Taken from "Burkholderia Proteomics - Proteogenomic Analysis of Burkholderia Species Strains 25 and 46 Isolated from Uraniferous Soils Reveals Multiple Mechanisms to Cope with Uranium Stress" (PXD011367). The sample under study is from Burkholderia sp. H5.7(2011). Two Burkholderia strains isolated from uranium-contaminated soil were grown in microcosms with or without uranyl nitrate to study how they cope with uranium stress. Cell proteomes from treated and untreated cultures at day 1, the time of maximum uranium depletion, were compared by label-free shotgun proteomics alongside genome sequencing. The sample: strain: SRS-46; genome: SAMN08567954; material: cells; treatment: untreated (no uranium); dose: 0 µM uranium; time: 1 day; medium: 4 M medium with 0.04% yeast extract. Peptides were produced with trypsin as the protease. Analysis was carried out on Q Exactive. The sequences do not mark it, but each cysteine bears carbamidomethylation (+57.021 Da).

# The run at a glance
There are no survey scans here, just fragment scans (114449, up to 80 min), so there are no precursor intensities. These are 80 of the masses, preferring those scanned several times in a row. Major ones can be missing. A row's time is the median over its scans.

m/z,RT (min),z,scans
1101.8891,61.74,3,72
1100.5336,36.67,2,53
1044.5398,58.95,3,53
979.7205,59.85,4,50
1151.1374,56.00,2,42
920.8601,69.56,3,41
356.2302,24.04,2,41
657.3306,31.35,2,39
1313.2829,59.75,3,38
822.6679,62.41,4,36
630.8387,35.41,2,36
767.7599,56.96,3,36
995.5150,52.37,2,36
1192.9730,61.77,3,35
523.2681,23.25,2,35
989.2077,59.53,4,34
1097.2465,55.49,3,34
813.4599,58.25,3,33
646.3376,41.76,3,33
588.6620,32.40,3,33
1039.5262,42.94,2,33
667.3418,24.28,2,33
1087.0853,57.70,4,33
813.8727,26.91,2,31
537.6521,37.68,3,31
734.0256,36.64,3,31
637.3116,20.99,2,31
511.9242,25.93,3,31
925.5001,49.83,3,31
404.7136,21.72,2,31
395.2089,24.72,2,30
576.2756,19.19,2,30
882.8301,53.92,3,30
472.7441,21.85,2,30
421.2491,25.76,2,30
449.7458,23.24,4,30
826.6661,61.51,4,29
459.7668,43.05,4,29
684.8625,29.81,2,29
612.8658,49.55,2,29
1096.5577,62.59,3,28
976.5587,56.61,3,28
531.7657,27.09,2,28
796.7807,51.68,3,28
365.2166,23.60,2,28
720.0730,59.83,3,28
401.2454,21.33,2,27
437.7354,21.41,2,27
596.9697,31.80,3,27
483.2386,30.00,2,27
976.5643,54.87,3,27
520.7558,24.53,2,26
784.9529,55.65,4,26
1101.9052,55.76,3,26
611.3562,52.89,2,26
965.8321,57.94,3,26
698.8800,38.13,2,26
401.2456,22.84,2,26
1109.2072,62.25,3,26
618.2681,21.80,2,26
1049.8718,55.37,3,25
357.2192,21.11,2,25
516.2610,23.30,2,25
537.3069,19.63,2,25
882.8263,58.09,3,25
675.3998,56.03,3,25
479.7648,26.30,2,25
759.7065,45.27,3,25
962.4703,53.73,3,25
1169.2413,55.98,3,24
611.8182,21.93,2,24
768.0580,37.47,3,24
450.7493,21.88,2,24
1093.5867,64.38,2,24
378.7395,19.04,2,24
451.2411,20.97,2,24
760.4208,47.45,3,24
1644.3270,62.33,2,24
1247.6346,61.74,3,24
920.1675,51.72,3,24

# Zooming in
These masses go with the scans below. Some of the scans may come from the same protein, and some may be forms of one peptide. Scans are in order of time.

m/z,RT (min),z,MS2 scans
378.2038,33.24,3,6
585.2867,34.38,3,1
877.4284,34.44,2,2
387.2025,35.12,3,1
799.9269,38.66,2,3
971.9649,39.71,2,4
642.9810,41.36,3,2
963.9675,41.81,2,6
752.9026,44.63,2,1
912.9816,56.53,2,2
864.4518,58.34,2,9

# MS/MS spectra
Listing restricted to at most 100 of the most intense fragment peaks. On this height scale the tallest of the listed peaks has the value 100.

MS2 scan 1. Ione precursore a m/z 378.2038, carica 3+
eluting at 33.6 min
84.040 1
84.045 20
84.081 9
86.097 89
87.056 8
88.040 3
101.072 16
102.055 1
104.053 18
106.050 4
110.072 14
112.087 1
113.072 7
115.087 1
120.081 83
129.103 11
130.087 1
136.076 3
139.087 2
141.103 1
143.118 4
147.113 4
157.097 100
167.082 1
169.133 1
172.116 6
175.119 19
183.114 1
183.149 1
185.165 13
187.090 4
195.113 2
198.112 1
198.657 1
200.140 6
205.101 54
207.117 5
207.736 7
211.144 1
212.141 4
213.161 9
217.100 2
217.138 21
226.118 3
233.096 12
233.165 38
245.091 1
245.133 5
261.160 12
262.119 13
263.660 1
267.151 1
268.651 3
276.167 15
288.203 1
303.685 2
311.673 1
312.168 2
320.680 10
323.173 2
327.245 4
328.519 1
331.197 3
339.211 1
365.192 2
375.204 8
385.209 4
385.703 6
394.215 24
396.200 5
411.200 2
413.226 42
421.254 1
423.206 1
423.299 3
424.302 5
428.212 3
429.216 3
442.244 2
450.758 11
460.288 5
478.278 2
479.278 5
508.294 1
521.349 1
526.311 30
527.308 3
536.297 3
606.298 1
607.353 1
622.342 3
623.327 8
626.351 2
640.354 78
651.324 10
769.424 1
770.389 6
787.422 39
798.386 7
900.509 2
Top candidate: TMLFNIHTR
Confidence in the match: 0.99
Protein: a variant or close relative of Glycerol kinase (glpK, A0ABD6Q9M5, Burkholderia ubonensis)
Matched peaks:
| m/z | ion |
|---|---|
| 86.097 | imm L/I |
| 120.081 | imm F |
| 640.354 | y5+ |
| 205.101 | a2+ |
| 413.226 | y3+ |
| 787.422 | y6+ |
| 233.165 | internal LF-CO |
| 526.311 | y4+ |
| 394.215 | y6++ |
| 217.138 | internal ML-CO |
| 175.119 | y1+ |
| 104.053 | imm M |
| 276.167 | y2+ |
| 110.072 | imm H |
| 262.119 | internal FN |
| 233.096 | b2+ |
| 261.160 | internal LF |
| 450.758 | y7++ |
| 320.680 | y5++ |
| 375.204 | internal LFN |
| 623.327 | y5-NH3+ |
| 87.056 | imm N |
| 770.389 | y6-NH3+ |
| 385.703 | y6-NH3++ |
| 396.200 | y3-NH3+ |
| 245.133 | internal ML |
| 207.117 | y3++ |
| 385.209 | y6-H2O++ |
| 622.342 | y5-H2O+ |
| 900.509 | y7+ |
| 312.168 | y5-NH3++ |
| 365.192 | internal NIH |
| 442.244 | y7-NH3++ |
| 112.087 | imm R-NH3 |
| 311.673 | y5-H2O++ |
| 198.112 | y3-H2O++ |
| 263.660 | y4++ |

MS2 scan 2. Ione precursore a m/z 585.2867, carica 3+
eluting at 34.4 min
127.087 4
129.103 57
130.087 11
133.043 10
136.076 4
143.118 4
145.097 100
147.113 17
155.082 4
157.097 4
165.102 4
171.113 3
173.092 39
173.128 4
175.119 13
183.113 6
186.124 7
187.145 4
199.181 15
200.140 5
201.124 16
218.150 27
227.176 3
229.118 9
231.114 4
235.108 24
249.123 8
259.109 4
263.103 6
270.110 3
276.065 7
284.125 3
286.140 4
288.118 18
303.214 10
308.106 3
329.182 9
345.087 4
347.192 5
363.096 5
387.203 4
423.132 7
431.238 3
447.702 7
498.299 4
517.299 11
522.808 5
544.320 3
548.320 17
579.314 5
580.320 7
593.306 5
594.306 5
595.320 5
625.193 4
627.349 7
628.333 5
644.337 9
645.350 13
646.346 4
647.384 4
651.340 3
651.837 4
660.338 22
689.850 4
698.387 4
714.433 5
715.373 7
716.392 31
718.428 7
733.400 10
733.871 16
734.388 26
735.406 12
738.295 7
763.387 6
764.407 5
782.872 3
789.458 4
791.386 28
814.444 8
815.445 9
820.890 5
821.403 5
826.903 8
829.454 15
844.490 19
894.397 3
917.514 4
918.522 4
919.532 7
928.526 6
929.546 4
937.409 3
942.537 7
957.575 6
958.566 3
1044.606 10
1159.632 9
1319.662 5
Top candidate: TADFCDSLKAQGLEAK
Confidence in the match: 0.99
Protein: a variant or close relative of Glycerol kinase (glpK, A0ABD6Q9M5, Burkholderia ubonensis)
Matched peaks:
| m/z | ion |
|---|---|
| 145.097 | a2+ |
| 129.103 | y1-H2O+ |
| 173.092 | b2+ |
| 716.392 | y7+ |
| 791.386 | y14++ |
| 218.150 | y2+ |
| 235.108 | internal DF-CO |
| 660.338 | y12++ |
| 844.490 | y8+ |
| 288.118 | b3+ |
| 147.113 | y1+ |
| 201.124 | y2-NH3+ |
| 733.871 | y13++ |
| 517.299 | y5+ |
| 130.087 | y1-NH3+ |
| 1044.606 | y10+ |
| 133.043 | imm C(cam) |
| 1159.632 | y11+ |
| 329.182 | y3-H2O+ |
| 826.903 | y15++ |
| 627.349 | y6-H2O+ |
| 580.320 | y11++ |
| 423.132 | internal DFC |
| 276.065 | internal CD |
| 263.103 | internal DF |
| 957.575 | y9+ |
| 347.192 | y3+ |
| 363.096 | internal CDS |
| 628.333 | y6-NH3+ |
| 200.140 | y2-H2O+ |
| 1319.662 | y12+ |
| 522.808 | y10++ |
| 155.082 | b2-H2O+ |
| 698.387 | y7-H2O+ |
| 345.087 | internal CDS-H2O |
| 143.118 | internal GL-CO |
| 270.110 | b3-H2O+ |
| 308.106 | internal FC |
| 782.872 | y14-NH3++ |
| 171.113 | internal GL |

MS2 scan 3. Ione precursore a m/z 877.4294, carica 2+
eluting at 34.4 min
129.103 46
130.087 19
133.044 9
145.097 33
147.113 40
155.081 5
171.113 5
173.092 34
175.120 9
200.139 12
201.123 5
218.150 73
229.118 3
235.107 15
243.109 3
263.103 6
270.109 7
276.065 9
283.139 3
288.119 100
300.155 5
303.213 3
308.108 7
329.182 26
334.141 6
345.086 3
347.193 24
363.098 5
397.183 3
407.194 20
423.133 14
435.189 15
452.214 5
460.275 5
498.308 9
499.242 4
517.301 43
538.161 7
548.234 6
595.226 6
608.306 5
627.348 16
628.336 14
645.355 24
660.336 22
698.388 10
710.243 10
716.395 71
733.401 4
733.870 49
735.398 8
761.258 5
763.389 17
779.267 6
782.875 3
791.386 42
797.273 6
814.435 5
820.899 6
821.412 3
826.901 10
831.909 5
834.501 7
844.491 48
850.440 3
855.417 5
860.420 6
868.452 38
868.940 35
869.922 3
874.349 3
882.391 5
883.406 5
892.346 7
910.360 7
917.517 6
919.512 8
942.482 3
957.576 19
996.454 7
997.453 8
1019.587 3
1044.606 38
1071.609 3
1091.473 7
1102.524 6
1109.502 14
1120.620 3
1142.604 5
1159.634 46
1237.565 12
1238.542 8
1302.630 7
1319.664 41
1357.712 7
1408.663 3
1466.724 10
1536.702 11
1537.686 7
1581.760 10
Same neutral mass as scan 2, at another charge and at about the same time. Recurring here: that scan's y9+, y10+, y11+, y12+, y12++, y13++, y14++ and y15++.
Top candidate: TADFCDSLKAQGLEAK
Confidence in the match: 0.99
Protein: a variant or close relative of Glycerol kinase (glpK, A0ABD6Q9M5, Burkholderia ubonensis)
Matched peaks:
| m/z | ion |
|---|---|
| 288.119 | b3+ |
| 218.150 | y2+ |
| 716.395 | y7+ |
| 733.870 | y13++ |
| 844.491 | y8+ |
| 1159.634 | y11+ |
| 129.103 | y1-H2O+ |
| 517.301 | y5+ |
| 791.386 | y14++ |
| 1319.664 | y12+ |
| 147.113 | y1+ |
| 1044.606 | y10+ |
| 173.092 | b2+ |
| 145.097 | a2+ |
| 329.182 | y3-H2O+ |
| 347.193 | y3+ |
| 645.355 | y6+ |
| 660.336 | y12++ |
| 407.194 | a4+ |
| 957.576 | y9+ |
| 130.087 | y1-NH3+ |
| 627.348 | y6-H2O+ |
| 435.189 | b4+ |
| 235.107 | internal DF-CO |
| 423.133 | internal DFC |
| 1109.502 | b10+ |
| 628.336 | y6-NH3+ |
| 200.139 | y2-H2O+ |
| 1237.565 | b11+ |
| 1536.702 | b14+ |
| 1466.724 | y13+ |
| 710.243 | b6+ |
| 826.901 | y15++ |
| 1581.760 | y14+ |
| 698.388 | y7-H2O+ |
| 133.044 | imm C(cam) |
| 276.065 | internal CD |
| 910.360 | b8+ |
| 270.109 | b3-H2O+ |
| 308.108 | internal FC |
| 538.161 | internal DFCD |
| 1302.630 | y12-NH3+ |
| 892.346 | b8-H2O+ |
| 334.141 | internal ADF |
| 263.103 | internal DF |
| 779.267 | b7-H2O+ |
| 797.273 | b7+ |
| 363.098 | internal CDS |
| 155.081 | b2-H2O+ |
| 201.123 | y2-NH3+ |
| 460.275 | y4+ |
| 1142.604 | y11-NH3+ |
| 171.113 | internal GL |
| 300.155 | internal GLE |
| 345.086 | internal CDS-H2O |
| 782.875 | y14-NH3++ |

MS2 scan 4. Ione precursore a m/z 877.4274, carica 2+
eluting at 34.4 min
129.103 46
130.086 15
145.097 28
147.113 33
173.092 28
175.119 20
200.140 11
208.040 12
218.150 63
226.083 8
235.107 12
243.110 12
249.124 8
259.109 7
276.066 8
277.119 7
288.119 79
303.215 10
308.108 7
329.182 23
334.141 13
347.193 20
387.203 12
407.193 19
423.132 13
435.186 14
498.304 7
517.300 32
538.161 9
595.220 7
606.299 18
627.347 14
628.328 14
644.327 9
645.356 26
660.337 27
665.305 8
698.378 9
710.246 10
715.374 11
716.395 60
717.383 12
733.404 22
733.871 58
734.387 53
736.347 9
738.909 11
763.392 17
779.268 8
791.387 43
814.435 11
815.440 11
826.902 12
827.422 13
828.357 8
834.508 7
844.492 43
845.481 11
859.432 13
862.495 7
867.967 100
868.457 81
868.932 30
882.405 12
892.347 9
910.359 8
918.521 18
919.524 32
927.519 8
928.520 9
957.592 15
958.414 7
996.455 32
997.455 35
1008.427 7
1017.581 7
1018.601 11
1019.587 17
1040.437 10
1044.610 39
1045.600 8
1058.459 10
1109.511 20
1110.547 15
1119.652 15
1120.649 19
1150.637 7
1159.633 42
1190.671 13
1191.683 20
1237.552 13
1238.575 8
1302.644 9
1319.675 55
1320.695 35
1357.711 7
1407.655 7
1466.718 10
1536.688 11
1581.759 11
Same neutral mass as scan 2, at another charge and at about the same time. The peaks in common include scan 2's y8+, y10+, y11+, y12+, y12++, y13++, y14++ and y15++.
Top candidate: TADFCDSLKAQGLEAK
Confidence in the match: 0.99
Protein: a variant or close relative of Glycerol kinase (glpK, A0ABD6Q9M5, Burkholderia ubonensis)
Matched peaks:
| m/z | ion |
|---|---|
| 288.119 | b3+ |
| 218.150 | y2+ |
| 716.395 | y7+ |
| 733.871 | y13++ |
| 1319.675 | y12+ |
| 129.103 | y1-H2O+ |
| 791.387 | y14++ |
| 844.492 | y8+ |
| 1159.633 | y11+ |
| 1044.610 | y10+ |
| 147.113 | y1+ |
| 517.300 | y5+ |
| 173.092 | b2+ |
| 145.097 | a2+ |
| 660.337 | y12++ |
| 645.356 | y6+ |
| 329.182 | y3-H2O+ |
| 347.193 | y3+ |
| 407.193 | a4+ |
| 130.086 | y1-NH3+ |
| 628.328 | y6-NH3+ |
| 627.347 | y6-H2O+ |
| 435.186 | b4+ |
| 334.141 | internal ADF |
| 423.132 | internal DFC |
| 1237.552 | b11+ |
| 826.902 | y15++ |
| 1581.759 | y14+ |
| 1536.688 | b14+ |
| 200.140 | y2-H2O+ |
| 710.246 | b6+ |
| 1466.718 | y13+ |
| 1302.644 | y12-NH3+ |
| 892.347 | b8-H2O+ |
| 538.161 | internal DFCD |
| 698.378 | y7-H2O+ |
| 779.268 | b7-H2O+ |
| 276.066 | internal CD |
| 910.359 | b8+ |
| 595.220 | b5+ |
| 1407.655 | b13+ |
| 308.108 | internal FC |

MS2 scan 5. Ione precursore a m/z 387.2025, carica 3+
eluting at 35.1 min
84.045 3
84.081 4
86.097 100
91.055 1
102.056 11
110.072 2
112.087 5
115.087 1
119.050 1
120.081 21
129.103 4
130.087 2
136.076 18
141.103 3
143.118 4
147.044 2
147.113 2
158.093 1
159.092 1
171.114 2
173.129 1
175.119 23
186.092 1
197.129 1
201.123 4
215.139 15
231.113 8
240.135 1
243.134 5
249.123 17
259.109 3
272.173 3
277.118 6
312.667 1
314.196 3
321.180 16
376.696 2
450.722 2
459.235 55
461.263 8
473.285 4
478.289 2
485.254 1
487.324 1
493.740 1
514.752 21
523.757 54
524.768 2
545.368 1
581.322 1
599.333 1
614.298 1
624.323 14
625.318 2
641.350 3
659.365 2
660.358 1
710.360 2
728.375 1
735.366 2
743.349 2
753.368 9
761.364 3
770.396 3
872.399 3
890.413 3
Top candidate: IEFEYFRR
Confidence in the match: 0.99
Protein: Iron-containing redox enzyme family protein (WJ35_21690, A0A1B4LKN9, Burkholderia ubonensis)
Matched peaks:
| m/z | ion |
|---|---|
| 86.097 | imm L/I |
| 459.235 | y6++ |
| 523.757 | y7++ |
| 175.119 | y1+ |
| 120.081 | imm F |
| 514.752 | y7-H2O++ |
| 136.076 | imm Y |
| 249.123 | internal EF-CO |
| 321.180 | y4++ |
| 215.139 | a2+ |
| 624.323 | y4-NH3+ |
| 102.056 | imm E |
| 753.368 | y5-NH3+ |
| 461.263 | y3-NH3+ |
| 277.118 | internal EF |
| 112.087 | imm R-NH3 |
| 243.134 | b2+ |
| 84.045 | imm E-H2O |
| 259.109 | internal EF-H2O |
| 314.196 | y2-NH3+ |
| 641.350 | y4+ |
| 770.396 | y5+ |
| 450.722 | y6-NH3++ |
| 478.289 | y3+ |
| 376.696 | y5-H2O++ |
| 158.093 | y1-NH3+ |
| 312.667 | y4-NH3++ |

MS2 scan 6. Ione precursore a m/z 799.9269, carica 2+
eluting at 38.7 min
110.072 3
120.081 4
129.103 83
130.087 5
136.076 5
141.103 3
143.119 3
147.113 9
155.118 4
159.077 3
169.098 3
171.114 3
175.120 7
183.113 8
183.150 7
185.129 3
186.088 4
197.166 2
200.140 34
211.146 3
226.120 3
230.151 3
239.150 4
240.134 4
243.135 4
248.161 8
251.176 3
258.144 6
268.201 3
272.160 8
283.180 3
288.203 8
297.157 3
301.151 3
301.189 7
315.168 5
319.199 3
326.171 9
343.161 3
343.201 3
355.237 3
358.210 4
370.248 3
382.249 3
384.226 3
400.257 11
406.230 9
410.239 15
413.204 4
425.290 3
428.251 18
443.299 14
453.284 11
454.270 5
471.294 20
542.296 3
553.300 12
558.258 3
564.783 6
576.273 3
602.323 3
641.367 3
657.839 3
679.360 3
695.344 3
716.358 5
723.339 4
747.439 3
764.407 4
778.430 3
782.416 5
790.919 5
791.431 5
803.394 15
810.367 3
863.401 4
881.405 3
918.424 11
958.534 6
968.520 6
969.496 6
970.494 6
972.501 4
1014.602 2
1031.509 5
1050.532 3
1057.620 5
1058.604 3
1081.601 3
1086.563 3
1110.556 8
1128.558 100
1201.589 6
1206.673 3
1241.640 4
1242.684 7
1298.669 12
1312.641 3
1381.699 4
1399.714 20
Top candidate: AKTGLPIDSYFSATK
Confidence in the match: 0.99
Protein: a variant or close relative of Glycerol kinase (glpK, A0ABD6Q9M5, Burkholderia ubonensis)
Matched peaks:
| m/z | ion |
|---|---|
| 1128.558 | y10+ |
| 129.103 | y1-H2O+ |
| 200.140 | b2+ |
| 471.294 | b5+ |
| 1399.714 | y13+ |
| 803.394 | y7+ |
| 443.299 | a5+ |
| 1298.669 | y12+ |
| 553.300 | y5+ |
| 400.257 | internal KTGL |
| 918.424 | y8+ |
| 453.284 | b5-H2O+ |
| 406.230 | y4+ |
| 147.113 | y1+ |
| 326.171 | internal PID |
| 248.161 | y2+ |
| 183.113 | b2-NH3+ |
| 1110.556 | y10-H2O+ |
| 272.160 | internal TGL |
| 301.189 | b3+ |
| 183.150 | internal LP-CO |
| 564.783 | y10++ |
| 1031.509 | y9+ |
| 136.076 | imm Y |
| 130.087 | y1-NH3+ |
| 454.270 | b5-NH3+ |
| 716.358 | y6+ |
| 790.919 | p-H2O++ |
| 358.210 | b4+ |
| 723.339 | internal PIDSYF |
| 120.081 | imm F |
| 413.204 | internal PIDS |
| 764.407 | y14++ |
| 1241.640 | y11+ |
| 1381.699 | y13-H2O+ |
| 143.119 | internal GL-CO |
| 319.199 | y3+ |
| 159.077 | internal TG |
| 283.180 | b3-H2O+ |
| 230.151 | y2-H2O+ |
| 211.146 | internal LP |
| 171.114 | internal GL |

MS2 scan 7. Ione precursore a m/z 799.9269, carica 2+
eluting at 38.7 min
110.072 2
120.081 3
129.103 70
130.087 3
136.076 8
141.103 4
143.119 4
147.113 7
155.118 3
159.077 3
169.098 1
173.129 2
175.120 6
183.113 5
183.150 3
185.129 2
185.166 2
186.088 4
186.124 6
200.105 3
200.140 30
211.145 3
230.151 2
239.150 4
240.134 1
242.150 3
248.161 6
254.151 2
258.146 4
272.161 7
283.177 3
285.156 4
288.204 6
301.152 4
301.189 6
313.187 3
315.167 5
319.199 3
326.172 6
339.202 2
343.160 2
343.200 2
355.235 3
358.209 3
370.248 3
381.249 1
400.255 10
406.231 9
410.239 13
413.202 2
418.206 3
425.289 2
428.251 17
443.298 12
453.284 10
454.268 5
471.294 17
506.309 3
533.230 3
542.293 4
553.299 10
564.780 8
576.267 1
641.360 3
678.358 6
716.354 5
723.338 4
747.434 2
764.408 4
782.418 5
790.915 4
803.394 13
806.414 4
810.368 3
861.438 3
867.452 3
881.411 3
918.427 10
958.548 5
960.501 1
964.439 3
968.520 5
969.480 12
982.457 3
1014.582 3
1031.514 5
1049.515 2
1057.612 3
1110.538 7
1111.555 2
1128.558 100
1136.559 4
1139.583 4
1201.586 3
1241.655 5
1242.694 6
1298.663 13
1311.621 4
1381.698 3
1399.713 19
The same precursor as scan 6 and at about the same time. The peaks in common include that scan's y8+, y9+, y10+, y10++, y11+, y12+, y13+ and y14++.
Top candidate: AKTGLPIDSYFSATK
Confidence in the match: 0.99
Protein: a variant or close relative of Glycerol kinase (glpK, A0ABD6Q9M5, Burkholderia ubonensis)
Matched peaks:
| m/z | ion |
|---|---|
| 1128.558 | y10+ |
| 129.103 | y1-H2O+ |
| 200.140 | b2+ |
| 1399.713 | y13+ |
| 471.294 | b5+ |
| 803.394 | y7+ |
| 1298.663 | y12+ |
| 443.298 | a5+ |
| 453.284 | b5-H2O+ |
| 918.427 | y8+ |
| 553.299 | y5+ |
| 400.255 | internal KTGL |
| 406.231 | y4+ |
| 136.076 | imm Y |
| 564.780 | y10++ |
| 147.113 | y1+ |
| 272.161 | internal TGL |
| 326.172 | internal PID |
| 248.161 | y2+ |
| 301.189 | b3+ |
| 1241.655 | y11+ |
| 183.113 | b2-NH3+ |
| 1031.514 | y9+ |
| 454.268 | b5-NH3+ |
| 790.915 | p-H2O++ |
| 723.338 | internal PIDSYF |
| 764.408 | y14++ |
| 183.150 | internal LP-CO |
| 120.081 | imm F |
| 159.077 | internal TG |
| 1381.698 | y13-H2O+ |
| 130.087 | y1-NH3+ |
| 319.199 | y3+ |
| 283.177 | b3-H2O+ |
| 211.145 | internal LP |
| 358.209 | b4+ |
| 413.202 | internal PIDS |
| 230.151 | y2-H2O+ |
| 254.151 | internal TGL-H2O |
| 381.249 | internal GLPI |
| 576.267 | internal PIDSY |

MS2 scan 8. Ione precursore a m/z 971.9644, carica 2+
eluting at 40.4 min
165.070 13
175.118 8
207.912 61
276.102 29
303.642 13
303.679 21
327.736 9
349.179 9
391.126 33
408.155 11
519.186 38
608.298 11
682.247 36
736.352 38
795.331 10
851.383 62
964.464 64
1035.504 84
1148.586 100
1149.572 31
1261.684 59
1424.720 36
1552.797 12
Top candidate: M[Oxidation]QDQYILALDQGTTSSR
Confidence in the match: 0.99
Protein: a variant or close relative of Glycerol kinase (glpK, A0ABD6Q9M5, Burkholderia ubonensis)
Matched peaks:
| m/z | ion |
|---|---|
| 1148.586 | y11+ |
| 1035.504 | y10+ |
| 964.464 | y9+ |
| 851.383 | y8+ |
| 1261.684 | y12+ |
| 519.186 | b4+ |
| 736.352 | y7+ |
| 682.247 | b5+ |
| 1424.720 | y13+ |
| 391.126 | b3+ |
| 276.102 | b2+ |
| 1552.797 | y14+ |
| 608.298 | y6+ |
| 795.331 | b6+ |
| 349.179 | y3+ |
| 175.118 | y1+ |

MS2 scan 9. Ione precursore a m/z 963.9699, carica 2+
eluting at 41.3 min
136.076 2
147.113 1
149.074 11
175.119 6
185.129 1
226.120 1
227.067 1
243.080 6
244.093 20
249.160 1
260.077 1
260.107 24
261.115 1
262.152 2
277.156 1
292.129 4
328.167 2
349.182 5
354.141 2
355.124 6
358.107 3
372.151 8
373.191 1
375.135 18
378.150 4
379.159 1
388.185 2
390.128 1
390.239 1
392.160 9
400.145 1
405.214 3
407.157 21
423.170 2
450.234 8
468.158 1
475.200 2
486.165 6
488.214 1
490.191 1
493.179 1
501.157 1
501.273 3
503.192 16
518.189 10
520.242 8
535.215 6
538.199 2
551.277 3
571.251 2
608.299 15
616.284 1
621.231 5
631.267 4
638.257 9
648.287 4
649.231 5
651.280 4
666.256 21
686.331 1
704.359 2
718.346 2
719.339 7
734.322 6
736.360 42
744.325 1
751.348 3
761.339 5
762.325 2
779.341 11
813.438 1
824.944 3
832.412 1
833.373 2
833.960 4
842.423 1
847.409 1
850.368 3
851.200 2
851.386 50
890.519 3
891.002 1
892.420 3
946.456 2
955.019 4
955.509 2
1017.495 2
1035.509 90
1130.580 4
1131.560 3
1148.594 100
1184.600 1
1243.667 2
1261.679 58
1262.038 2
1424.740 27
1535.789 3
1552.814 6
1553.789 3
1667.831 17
Against scan 8, the neutral mass is about 15.99 Da lighter. The peaks in common include that scan's y6+, y7+, y8+, y10+, y11+, y12+, y13+ and y14+. Moved by the same mass: that scan's b2+ to 260.107, b3+ to 375.135, b4+ to 503.192, b5+ to 666.256, b6+ to 779.341.
Top candidate: MQDQYILALDQGTTSSR
Confidence in the match: 0.99
Protein: a variant or close relative of Glycerol kinase (glpK, A0ABD6Q9M5, Burkholderia ubonensis)
Matched peaks:
| m/z | ion |
|---|---|
| 1148.594 | y11+ |
| 1035.509 | y10+ |
| 1261.679 | y12+ |
| 851.386 | y8+ |
| 736.360 | y7+ |
| 1424.740 | y13+ |
| 260.107 | b2+ |
| 666.256 | b5+ |
| 407.157 | internal DQY |
| 244.093 | internal QD |
| 375.135 | b3+ |
| 1667.831 | y15+ |
| 503.192 | b4+ |
| 608.299 | y6+ |
| 779.341 | b6+ |
| 638.257 | a5+ |
| 372.151 | internal QDQ |
| 520.242 | internal DQYI |
| 450.234 | y4+ |
| 719.339 | y7-NH3+ |
| 243.080 | b2-NH3+ |
| 535.215 | internal QDQY |
| 1552.814 | y14+ |
| 486.165 | b4-NH3+ |
| 175.119 | y1+ |
| 649.231 | b5-NH3+ |
| 349.182 | y3+ |
| 761.339 | b6-H2O+ |
| 292.129 | internal QY |
| 1130.580 | y11-H2O+ |
| 892.420 | b7+ |
| 405.214 | internal QYI |
| 1131.560 | y11-NH3+ |
| 358.107 | b3-NH3+ |
| 551.277 | y5+ |
| 751.348 | a6+ |
| 1535.789 | y14-NH3+ |
| 388.185 | internal QGTT |
| 475.200 | a4+ |
| 262.152 | y2+ |
| 833.373 | y8-H2O+ |
| 946.456 | y9-H2O+ |
| 762.325 | b6-NH3+ |
| 704.359 | y13-NH3++ |
| 136.076 | imm Y |
| 1243.667 | y12-H2O+ |
| 1017.495 | y10-H2O+ |
| 718.346 | y7-H2O+ |
| 390.239 | internal YIL |
| 277.156 | internal YI |
| 249.160 | internal YI-CO |
| 185.129 | internal LA |

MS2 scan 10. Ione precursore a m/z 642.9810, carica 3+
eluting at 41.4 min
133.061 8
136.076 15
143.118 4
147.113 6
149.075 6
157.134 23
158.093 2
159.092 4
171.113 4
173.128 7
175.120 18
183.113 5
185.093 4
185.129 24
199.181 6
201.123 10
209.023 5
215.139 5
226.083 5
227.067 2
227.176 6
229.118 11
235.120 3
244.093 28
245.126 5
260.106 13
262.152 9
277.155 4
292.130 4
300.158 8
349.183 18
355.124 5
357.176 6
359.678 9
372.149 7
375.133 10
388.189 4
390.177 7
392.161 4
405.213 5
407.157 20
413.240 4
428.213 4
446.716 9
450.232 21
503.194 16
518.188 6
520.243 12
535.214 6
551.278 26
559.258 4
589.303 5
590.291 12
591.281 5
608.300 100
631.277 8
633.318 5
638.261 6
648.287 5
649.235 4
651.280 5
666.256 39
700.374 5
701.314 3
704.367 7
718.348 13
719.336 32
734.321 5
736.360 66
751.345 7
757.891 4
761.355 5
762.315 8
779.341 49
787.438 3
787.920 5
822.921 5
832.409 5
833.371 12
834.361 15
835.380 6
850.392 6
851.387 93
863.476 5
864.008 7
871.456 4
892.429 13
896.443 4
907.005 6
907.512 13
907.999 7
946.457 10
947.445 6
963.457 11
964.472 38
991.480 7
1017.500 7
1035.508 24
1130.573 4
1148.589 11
The same neutral mass as scan 9, at another charge and at about the same time. Recurring here: scan 9's y3+, y4+, y5+, y6+, y7+, y8+, y10+ and y11+.
Top candidate: MQDQYILALDQGTTSSR
Confidence in the match: 0.99
Protein: a variant or close relative of Glycerol kinase (glpK, A0ABD6Q9M5, Burkholderia ubonensis)
Matched peaks:
| m/z | ion |
|---|---|
| 608.300 | y6+ |
| 851.387 | y8+ |
| 736.360 | y7+ |
| 779.341 | b6+ |
| 666.256 | b5+ |
| 964.472 | y9+ |
| 719.336 | y7-NH3+ |
| 244.093 | internal QD |
| 551.278 | y5+ |
| 1035.508 | y10+ |
| 185.129 | internal LA |
| 157.134 | internal LA-CO |
| 450.232 | y4+ |
| 407.157 | internal DQY |
| 175.120 | y1+ |
| 349.183 | y3+ |
| 503.194 | b4+ |
| 834.361 | y8-NH3+ |
| 136.076 | imm Y |
| 260.106 | b2+ |
| 718.348 | y7-H2O+ |
| 892.429 | b7+ |
| 520.243 | internal DQYI |
| 833.371 | y8-H2O+ |
| 590.291 | y6-H2O+ |
| 963.457 | b8+ |
| 229.118 | internal LD |
| 1148.589 | y11+ |
| 946.457 | y9-H2O+ |
| 375.133 | b3+ |
| 201.123 | internal LD-CO |
| 359.678 | y7-H2O++ |
| 262.152 | y2+ |
| 300.158 | internal ALD |
| 762.315 | b6-NH3+ |
| 704.367 | y13-NH3++ |
| 372.149 | internal QDQ |
| 751.345 | a6+ |
| 1017.500 | y10-H2O+ |
| 535.214 | internal QDQY |
| 199.181 | internal IL-CO |
| 947.445 | y9-NH3+ |
| 638.261 | a5+ |
| 357.176 | internal LDQ |
| 227.176 | internal IL |
| 591.281 | y6-NH3+ |
| 405.213 | internal QYI |
| 245.126 | y2-NH3+ |
| 413.240 | internal LALD |
| 428.213 | internal ALDQ |
| 292.130 | internal QY |
| 277.155 | internal YI |
| 1130.573 | y11-H2O+ |
| 649.235 | b5-NH3+ |
| 158.093 | y1-NH3+ |

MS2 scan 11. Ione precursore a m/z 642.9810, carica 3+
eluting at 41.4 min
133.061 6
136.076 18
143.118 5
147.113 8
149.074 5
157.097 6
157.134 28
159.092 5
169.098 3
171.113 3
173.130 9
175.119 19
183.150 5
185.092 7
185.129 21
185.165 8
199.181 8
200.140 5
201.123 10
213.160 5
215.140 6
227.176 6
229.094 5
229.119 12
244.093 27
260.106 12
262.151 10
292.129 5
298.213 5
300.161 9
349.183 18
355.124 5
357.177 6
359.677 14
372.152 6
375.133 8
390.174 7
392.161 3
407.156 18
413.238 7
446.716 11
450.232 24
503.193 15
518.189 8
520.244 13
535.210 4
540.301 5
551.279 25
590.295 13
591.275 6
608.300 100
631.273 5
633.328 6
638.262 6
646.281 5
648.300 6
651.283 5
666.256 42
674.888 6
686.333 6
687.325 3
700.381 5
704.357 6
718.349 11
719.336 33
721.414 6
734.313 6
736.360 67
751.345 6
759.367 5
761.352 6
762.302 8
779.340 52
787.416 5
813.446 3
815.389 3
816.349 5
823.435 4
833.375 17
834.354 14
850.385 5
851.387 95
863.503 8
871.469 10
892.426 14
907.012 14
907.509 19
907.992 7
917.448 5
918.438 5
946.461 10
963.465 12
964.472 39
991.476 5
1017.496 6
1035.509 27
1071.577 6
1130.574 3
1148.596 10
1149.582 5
The same precursor as scan 10 and at about the same time. The peaks in common include scan 10's y4+, y5+, y6+, y7+, y8+, y9+, y10+ and y11+.
Top candidate: MQDQYILALDQGTTSSR
Confidence in the match: 0.99
Protein: a variant or close relative of Glycerol kinase (glpK, A0ABD6Q9M5, Burkholderia ubonensis)
Matched peaks:
| m/z | ion |
|---|---|
| 608.300 | y6+ |
| 851.387 | y8+ |
| 736.360 | y7+ |
| 779.340 | b6+ |
| 666.256 | b5+ |
| 964.472 | y9+ |
| 719.336 | y7-NH3+ |
| 157.134 | internal LA-CO |
| 244.093 | internal QD |
| 1035.509 | y10+ |
| 551.279 | y5+ |
| 450.232 | y4+ |
| 185.129 | internal LA |
| 175.119 | y1+ |
| 407.156 | internal DQY |
| 136.076 | imm Y |
| 349.183 | y3+ |
| 833.375 | y8-H2O+ |
| 503.193 | b4+ |
| 892.426 | b7+ |
| 359.677 | y7-H2O++ |
| 834.354 | y8-NH3+ |
| 590.295 | y6-H2O+ |
| 520.244 | internal DQYI |
| 260.106 | b2+ |
| 963.465 | b8+ |
| 229.119 | internal LD |
| 718.349 | y7-H2O+ |
| 946.461 | y9-H2O+ |
| 201.123 | internal LD-CO |
| 262.151 | y2+ |
| 1148.596 | y11+ |
| 375.133 | b3+ |
| 199.181 | internal IL-CO |
| 413.238 | internal LALD |
| 638.262 | a5+ |
| 227.176 | internal IL |
| 704.357 | y13-NH3++ |
| 591.275 | y6-NH3+ |
| 357.177 | internal LDQ |
| 751.345 | a6+ |
| 1017.496 | y10-H2O+ |
| 372.152 | internal QDQ |
| 298.213 | internal ILA |
| 292.129 | internal QY |
| 1130.574 | y11-H2O+ |

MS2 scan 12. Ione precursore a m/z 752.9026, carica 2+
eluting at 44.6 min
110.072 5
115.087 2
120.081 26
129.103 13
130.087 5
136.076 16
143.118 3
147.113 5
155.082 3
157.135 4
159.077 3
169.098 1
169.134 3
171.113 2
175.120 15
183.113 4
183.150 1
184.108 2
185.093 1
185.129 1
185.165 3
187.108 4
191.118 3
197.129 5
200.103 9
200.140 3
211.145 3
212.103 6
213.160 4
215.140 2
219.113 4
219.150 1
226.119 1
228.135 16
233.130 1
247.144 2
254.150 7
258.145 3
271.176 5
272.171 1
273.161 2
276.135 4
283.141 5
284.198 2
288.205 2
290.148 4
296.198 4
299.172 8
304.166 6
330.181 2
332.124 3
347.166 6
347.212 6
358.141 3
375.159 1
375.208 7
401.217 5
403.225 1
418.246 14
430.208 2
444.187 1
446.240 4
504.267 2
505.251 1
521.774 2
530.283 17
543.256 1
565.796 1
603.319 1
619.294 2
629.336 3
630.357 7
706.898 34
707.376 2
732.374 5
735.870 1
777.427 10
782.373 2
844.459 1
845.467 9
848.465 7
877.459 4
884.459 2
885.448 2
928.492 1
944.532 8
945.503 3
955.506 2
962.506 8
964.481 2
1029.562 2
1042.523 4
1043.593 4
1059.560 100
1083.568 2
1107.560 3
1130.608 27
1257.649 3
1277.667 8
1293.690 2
Top candidate: AGVFAPNAFVQIDR
Confidence in the match: 0.99
Protein: Aldehyde dehydrogenase (WJ35_24785, A0A1B4LM12, Burkholderia ubonensis)
Matched peaks:
| m/z | ion |
|---|---|
| 1059.560 | y9+ |
| 1130.608 | y10+ |
| 120.081 | imm F |
| 530.283 | y9++ |
| 228.135 | b3+ |
| 175.120 | y1+ |
| 418.246 | a5+ |
| 777.427 | y6+ |
| 1277.667 | y11+ |
| 962.506 | y8+ |
| 375.208 | b4+ |
| 848.465 | y7+ |
| 630.357 | y5+ |
| 212.103 | internal PN |
| 304.166 | internal GVF |
| 283.141 | internal APN |
| 219.113 | internal FA |
| 446.240 | b5+ |
| 1042.523 | y9-NH3+ |
| 290.148 | y2+ |
| 200.140 | a3+ |
| 191.118 | internal FA-CO |
| 184.108 | internal PN-CO |
| 247.144 | internal VF |
| 521.774 | y9-NH3++ |
| 430.208 | internal FAPN |
| 169.098 | internal AP |
| 219.150 | internal VF-CO |
| 403.225 | y3+ |
| 565.796 | y10++ |

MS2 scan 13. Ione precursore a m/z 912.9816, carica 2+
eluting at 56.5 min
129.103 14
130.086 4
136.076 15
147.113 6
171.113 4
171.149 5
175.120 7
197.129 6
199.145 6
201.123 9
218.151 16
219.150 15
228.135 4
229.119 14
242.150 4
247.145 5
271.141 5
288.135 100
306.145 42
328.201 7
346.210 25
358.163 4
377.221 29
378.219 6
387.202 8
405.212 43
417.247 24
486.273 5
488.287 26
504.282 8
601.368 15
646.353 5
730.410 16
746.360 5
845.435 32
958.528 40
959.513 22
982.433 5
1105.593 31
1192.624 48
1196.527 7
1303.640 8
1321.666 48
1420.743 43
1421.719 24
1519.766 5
Top candidate: GTFVVESFIDELAAQAK
Confidence in the match: 0.99
Protein: Aldehyde dehydrogenase (WJ35_24785, A0A1B4LM12, Burkholderia ubonensis)
Matched peaks:
| m/z | ion |
|---|---|
| 288.135 | b3-H2O+ |
| 1192.624 | y11+ |
| 1321.666 | y12+ |
| 405.212 | b4+ |
| 1420.743 | y13+ |
| 306.145 | b3+ |
| 958.528 | y9+ |
| 845.435 | y8+ |
| 1105.593 | y10+ |
| 377.221 | a4+ |
| 488.287 | y5+ |
| 346.210 | y3+ |
| 417.247 | y4+ |
| 218.151 | y2+ |
| 730.410 | y7+ |
| 219.150 | internal FV-CO |
| 601.368 | y6+ |
| 229.119 | internal VE |
| 129.103 | y1-H2O+ |
| 201.123 | y2-NH3+ |
| 504.282 | b5+ |
| 387.202 | b4-H2O+ |
| 328.201 | y3-H2O+ |
| 147.113 | y1+ |
| 199.145 | internal VV |
| 271.141 | internal AAQ |
| 486.273 | b5-H2O+ |
| 171.149 | internal VV-CO |
| 247.145 | internal FV |
| 358.163 | internal IDE |
| 130.086 | y1-NH3+ |

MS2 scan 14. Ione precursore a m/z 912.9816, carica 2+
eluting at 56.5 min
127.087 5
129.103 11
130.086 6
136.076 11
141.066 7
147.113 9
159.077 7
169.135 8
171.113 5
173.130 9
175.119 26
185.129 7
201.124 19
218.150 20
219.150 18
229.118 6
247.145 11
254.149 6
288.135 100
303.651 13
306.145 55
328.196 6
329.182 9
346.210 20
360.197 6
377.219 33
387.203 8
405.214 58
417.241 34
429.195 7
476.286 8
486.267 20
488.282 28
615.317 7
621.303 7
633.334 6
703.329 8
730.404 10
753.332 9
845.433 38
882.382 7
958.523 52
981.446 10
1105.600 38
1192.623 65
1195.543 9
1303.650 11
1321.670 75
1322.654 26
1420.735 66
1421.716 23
Same precursor as scan 13 and at about the same time. The peaks in common include scan 13's y5+, y7+, y8+, y9+, y10+, y11+, y12+ and y13+.
Top candidate: GTFVVESFIDELAAQAK
Confidence in the match: 0.99
Protein: Aldehyde dehydrogenase (WJ35_24785, A0A1B4LM12, Burkholderia ubonensis)
Matched peaks:
| m/z | ion |
|---|---|
| 288.135 | b3-H2O+ |
| 1321.670 | y12+ |
| 1420.735 | y13+ |
| 1192.623 | y11+ |
| 405.214 | b4+ |
| 306.145 | b3+ |
| 958.523 | y9+ |
| 845.433 | y8+ |
| 1105.600 | y10+ |
| 417.241 | y4+ |
| 377.219 | a4+ |
| 488.282 | y5+ |
| 486.267 | b5-H2O+ |
| 346.210 | y3+ |
| 218.150 | y2+ |
| 201.124 | y2-NH3+ |
| 219.150 | internal FV-CO |
| 247.145 | internal FV |
| 129.103 | y1-H2O+ |
| 1303.650 | y12-H2O+ |
| 730.404 | y7+ |
| 329.182 | y3-NH3+ |
| 147.113 | y1+ |
| 387.203 | b4-H2O+ |
| 141.066 | b2-H2O+ |
| 159.077 | b2+ |
| 185.129 | internal LA |
| 615.317 | b6-H2O+ |
| 130.086 | y1-NH3+ |
| 633.334 | b6+ |
| 328.196 | y3-H2O+ |
| 229.118 | internal VE |

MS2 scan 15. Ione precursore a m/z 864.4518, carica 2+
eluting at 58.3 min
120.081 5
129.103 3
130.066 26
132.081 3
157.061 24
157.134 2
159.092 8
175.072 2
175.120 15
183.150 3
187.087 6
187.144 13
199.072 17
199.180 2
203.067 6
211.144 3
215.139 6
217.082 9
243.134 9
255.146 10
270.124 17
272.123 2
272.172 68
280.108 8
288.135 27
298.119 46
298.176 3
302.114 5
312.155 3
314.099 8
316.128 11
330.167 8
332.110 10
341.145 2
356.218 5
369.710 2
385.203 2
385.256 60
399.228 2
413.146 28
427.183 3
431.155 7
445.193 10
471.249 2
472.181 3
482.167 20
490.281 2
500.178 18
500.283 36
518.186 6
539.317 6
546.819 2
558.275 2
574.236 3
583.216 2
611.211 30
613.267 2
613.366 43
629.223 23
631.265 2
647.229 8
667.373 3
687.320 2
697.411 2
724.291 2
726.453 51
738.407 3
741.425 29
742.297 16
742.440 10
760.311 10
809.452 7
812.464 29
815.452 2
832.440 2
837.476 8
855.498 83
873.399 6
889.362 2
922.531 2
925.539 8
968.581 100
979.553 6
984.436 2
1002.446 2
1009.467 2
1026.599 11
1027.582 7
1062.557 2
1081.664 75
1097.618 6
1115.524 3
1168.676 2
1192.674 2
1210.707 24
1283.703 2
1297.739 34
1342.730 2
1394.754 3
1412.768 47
Top candidate: EWDSELLELLDIPR
Confidence in the match: 0.99
Protein: a variant or close relative of Glycerol kinase (glpK, A0ABD6Q9M5, Burkholderia ubonensis)
Matched peaks:
| m/z | ion |
|---|---|
| 968.581 | y8+ |
| 855.498 | y7+ |
| 1081.664 | y9+ |
| 272.172 | y2+ |
| 385.256 | y3+ |
| 726.453 | y6+ |
| 1412.768 | y12+ |
| 298.119 | b2-H2O+ |
| 613.366 | y5+ |
| 500.283 | y4+ |
| 1297.739 | y11+ |
| 413.146 | b3-H2O+ |
| 288.135 | a2+ |
| 1210.707 | y10+ |
| 629.223 | b5-H2O+ |
| 500.178 | b4-H2O+ |
| 199.072 | internal SE-H2O |
| 742.297 | b6-H2O+ |
| 175.120 | y1+ |
| 316.128 | b2+ |
| 760.311 | b6+ |
| 332.110 | internal DSE |
| 445.193 | internal DSEL |
| 255.146 | y2-NH3+ |
| 243.134 | internal EL |
| 217.082 | internal SE |
| 159.092 | imm W |
| 330.167 | internal SEL |
| 314.099 | internal DSE-H2O |
| 837.476 | y7-H2O+ |
| 647.229 | b5+ |
| 431.155 | b3+ |
| 215.139 | internal EL-CO |
| 203.067 | internal DS |
| 518.186 | b4+ |
| 873.399 | b7+ |
| 302.114 | internal WD |
| 356.218 | internal ELL |
| 183.150 | internal IP-CO |
| 211.144 | internal IP |
| 1394.754 | y12-H2O+ |
| 312.155 | internal SEL-H2O |
| 1115.524 | b9+ |
| 984.436 | b8-H2O+ |
| 175.072 | internal DS-CO |
| 1002.446 | b8+ |
| 471.249 | internal ELLD |

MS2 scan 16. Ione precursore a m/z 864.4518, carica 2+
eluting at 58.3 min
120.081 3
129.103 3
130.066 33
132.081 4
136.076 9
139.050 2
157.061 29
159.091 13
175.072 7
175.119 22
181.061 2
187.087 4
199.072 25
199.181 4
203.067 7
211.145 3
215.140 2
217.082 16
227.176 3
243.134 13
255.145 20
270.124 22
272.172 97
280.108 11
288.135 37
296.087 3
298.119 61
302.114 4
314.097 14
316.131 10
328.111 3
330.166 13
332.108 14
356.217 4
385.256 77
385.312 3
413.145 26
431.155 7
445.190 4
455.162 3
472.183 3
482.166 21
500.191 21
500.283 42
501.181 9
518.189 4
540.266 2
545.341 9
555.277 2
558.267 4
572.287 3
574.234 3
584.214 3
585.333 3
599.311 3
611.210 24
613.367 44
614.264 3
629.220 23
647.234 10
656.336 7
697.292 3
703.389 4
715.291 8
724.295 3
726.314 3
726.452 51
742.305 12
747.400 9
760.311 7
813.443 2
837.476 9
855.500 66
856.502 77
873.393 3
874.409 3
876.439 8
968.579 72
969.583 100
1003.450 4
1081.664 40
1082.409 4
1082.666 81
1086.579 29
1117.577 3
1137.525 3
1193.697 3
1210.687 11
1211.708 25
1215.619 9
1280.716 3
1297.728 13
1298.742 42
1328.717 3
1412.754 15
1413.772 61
Same precursor as scan 15 and at about the same time. Recurring here: scan 15's y4+, y5+, y6+, y7+, y8+, y9+, y11+ and y12+.
Top candidate: EWDSELLELLDIPR
Confidence in the match: 0.99
Protein: a variant or close relative of Glycerol kinase (glpK, A0ABD6Q9M5, Burkholderia ubonensis)
Matched peaks:
| m/z | ion |
|---|---|
| 272.172 | y2+ |
| 385.256 | y3+ |
| 968.579 | y8+ |
| 855.500 | y7+ |
| 298.119 | b2-H2O+ |
| 726.452 | y6+ |
| 613.367 | y5+ |
| 500.283 | y4+ |
| 1081.664 | y9+ |
| 288.135 | a2+ |
| 413.145 | b3-H2O+ |
| 199.072 | internal SE-H2O |
| 629.220 | b5-H2O+ |
| 175.119 | y1+ |
| 255.145 | y2-NH3+ |
| 217.082 | internal SE |
| 1412.754 | y12+ |
| 332.108 | internal DSE |
| 314.097 | internal DSE-H2O |
| 243.134 | internal EL |
| 159.091 | imm W |
| 330.166 | internal SEL |
| 1297.728 | y11+ |
| 742.305 | b6-H2O+ |
| 647.234 | b5+ |
| 316.131 | b2+ |
| 837.476 | y7-H2O+ |
| 203.067 | internal DS |
| 175.072 | internal DS-CO |
| 431.155 | b3+ |
| 760.311 | b6+ |
| 445.190 | internal DSEL |
| 356.217 | internal ELL |
| 302.114 | internal WD |
| 199.181 | internal LL-CO |
| 518.189 | b4+ |
| 211.145 | internal IP |
| 1280.716 | y11-NH3+ |
| 227.176 | internal LL |
| 873.393 | b7+ |
| 215.140 | internal EL-CO |

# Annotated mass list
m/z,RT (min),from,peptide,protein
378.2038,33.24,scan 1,TMLFNIHTR,a variant or close relative of glpK
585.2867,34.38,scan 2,TADFCDSLKAQGLEAK,a variant or close relative of glpK
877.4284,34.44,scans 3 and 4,TADFCDSLKAQGLEAK,a variant or close relative of glpK
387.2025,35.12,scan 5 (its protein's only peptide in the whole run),IEFEYFRR,Iron-containing redox enzyme family protein (A0A1B4LKN9) (rests on one peptide)
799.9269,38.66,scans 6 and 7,AKTGLPIDSYFSATK,a variant or close relative of glpK
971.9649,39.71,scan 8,M[Oxidation]QDQYILALDQGTTSSR,a variant or close relative of glpK
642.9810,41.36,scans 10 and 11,MQDQYILALDQGTTSSR,a variant or close relative of glpK
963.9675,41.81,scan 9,MQDQYILALDQGTTSSR,a variant or close relative of glpK
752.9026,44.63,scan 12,AGVFAPNAFVQIDR,Aldehyde dehydrogenase (A0A1B4LM12)
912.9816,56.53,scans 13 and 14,GTFVVESFIDELAAQAK,Aldehyde dehydrogenase (A0A1B4LM12)
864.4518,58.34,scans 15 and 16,EWDSELLELLDIPR,a variant or close relative of glpK

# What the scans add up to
- Scans 1, 2, 3, 4, 6, 7, 8, 9, 10, 11, 15 and 16: 5 peptides of Glycerol kinase (glpK, A0ABD6Q9M5, Burkholderia ubonensis) or of its close relatives.
- Scans 12, 13 and 14: 2 peptides of Aldehyde dehydrogenase (WJ35_24785, A0A1B4LM12, Burkholderia ubonensis). These scans cover residues 63-76 and 542-558 of its 739 residues.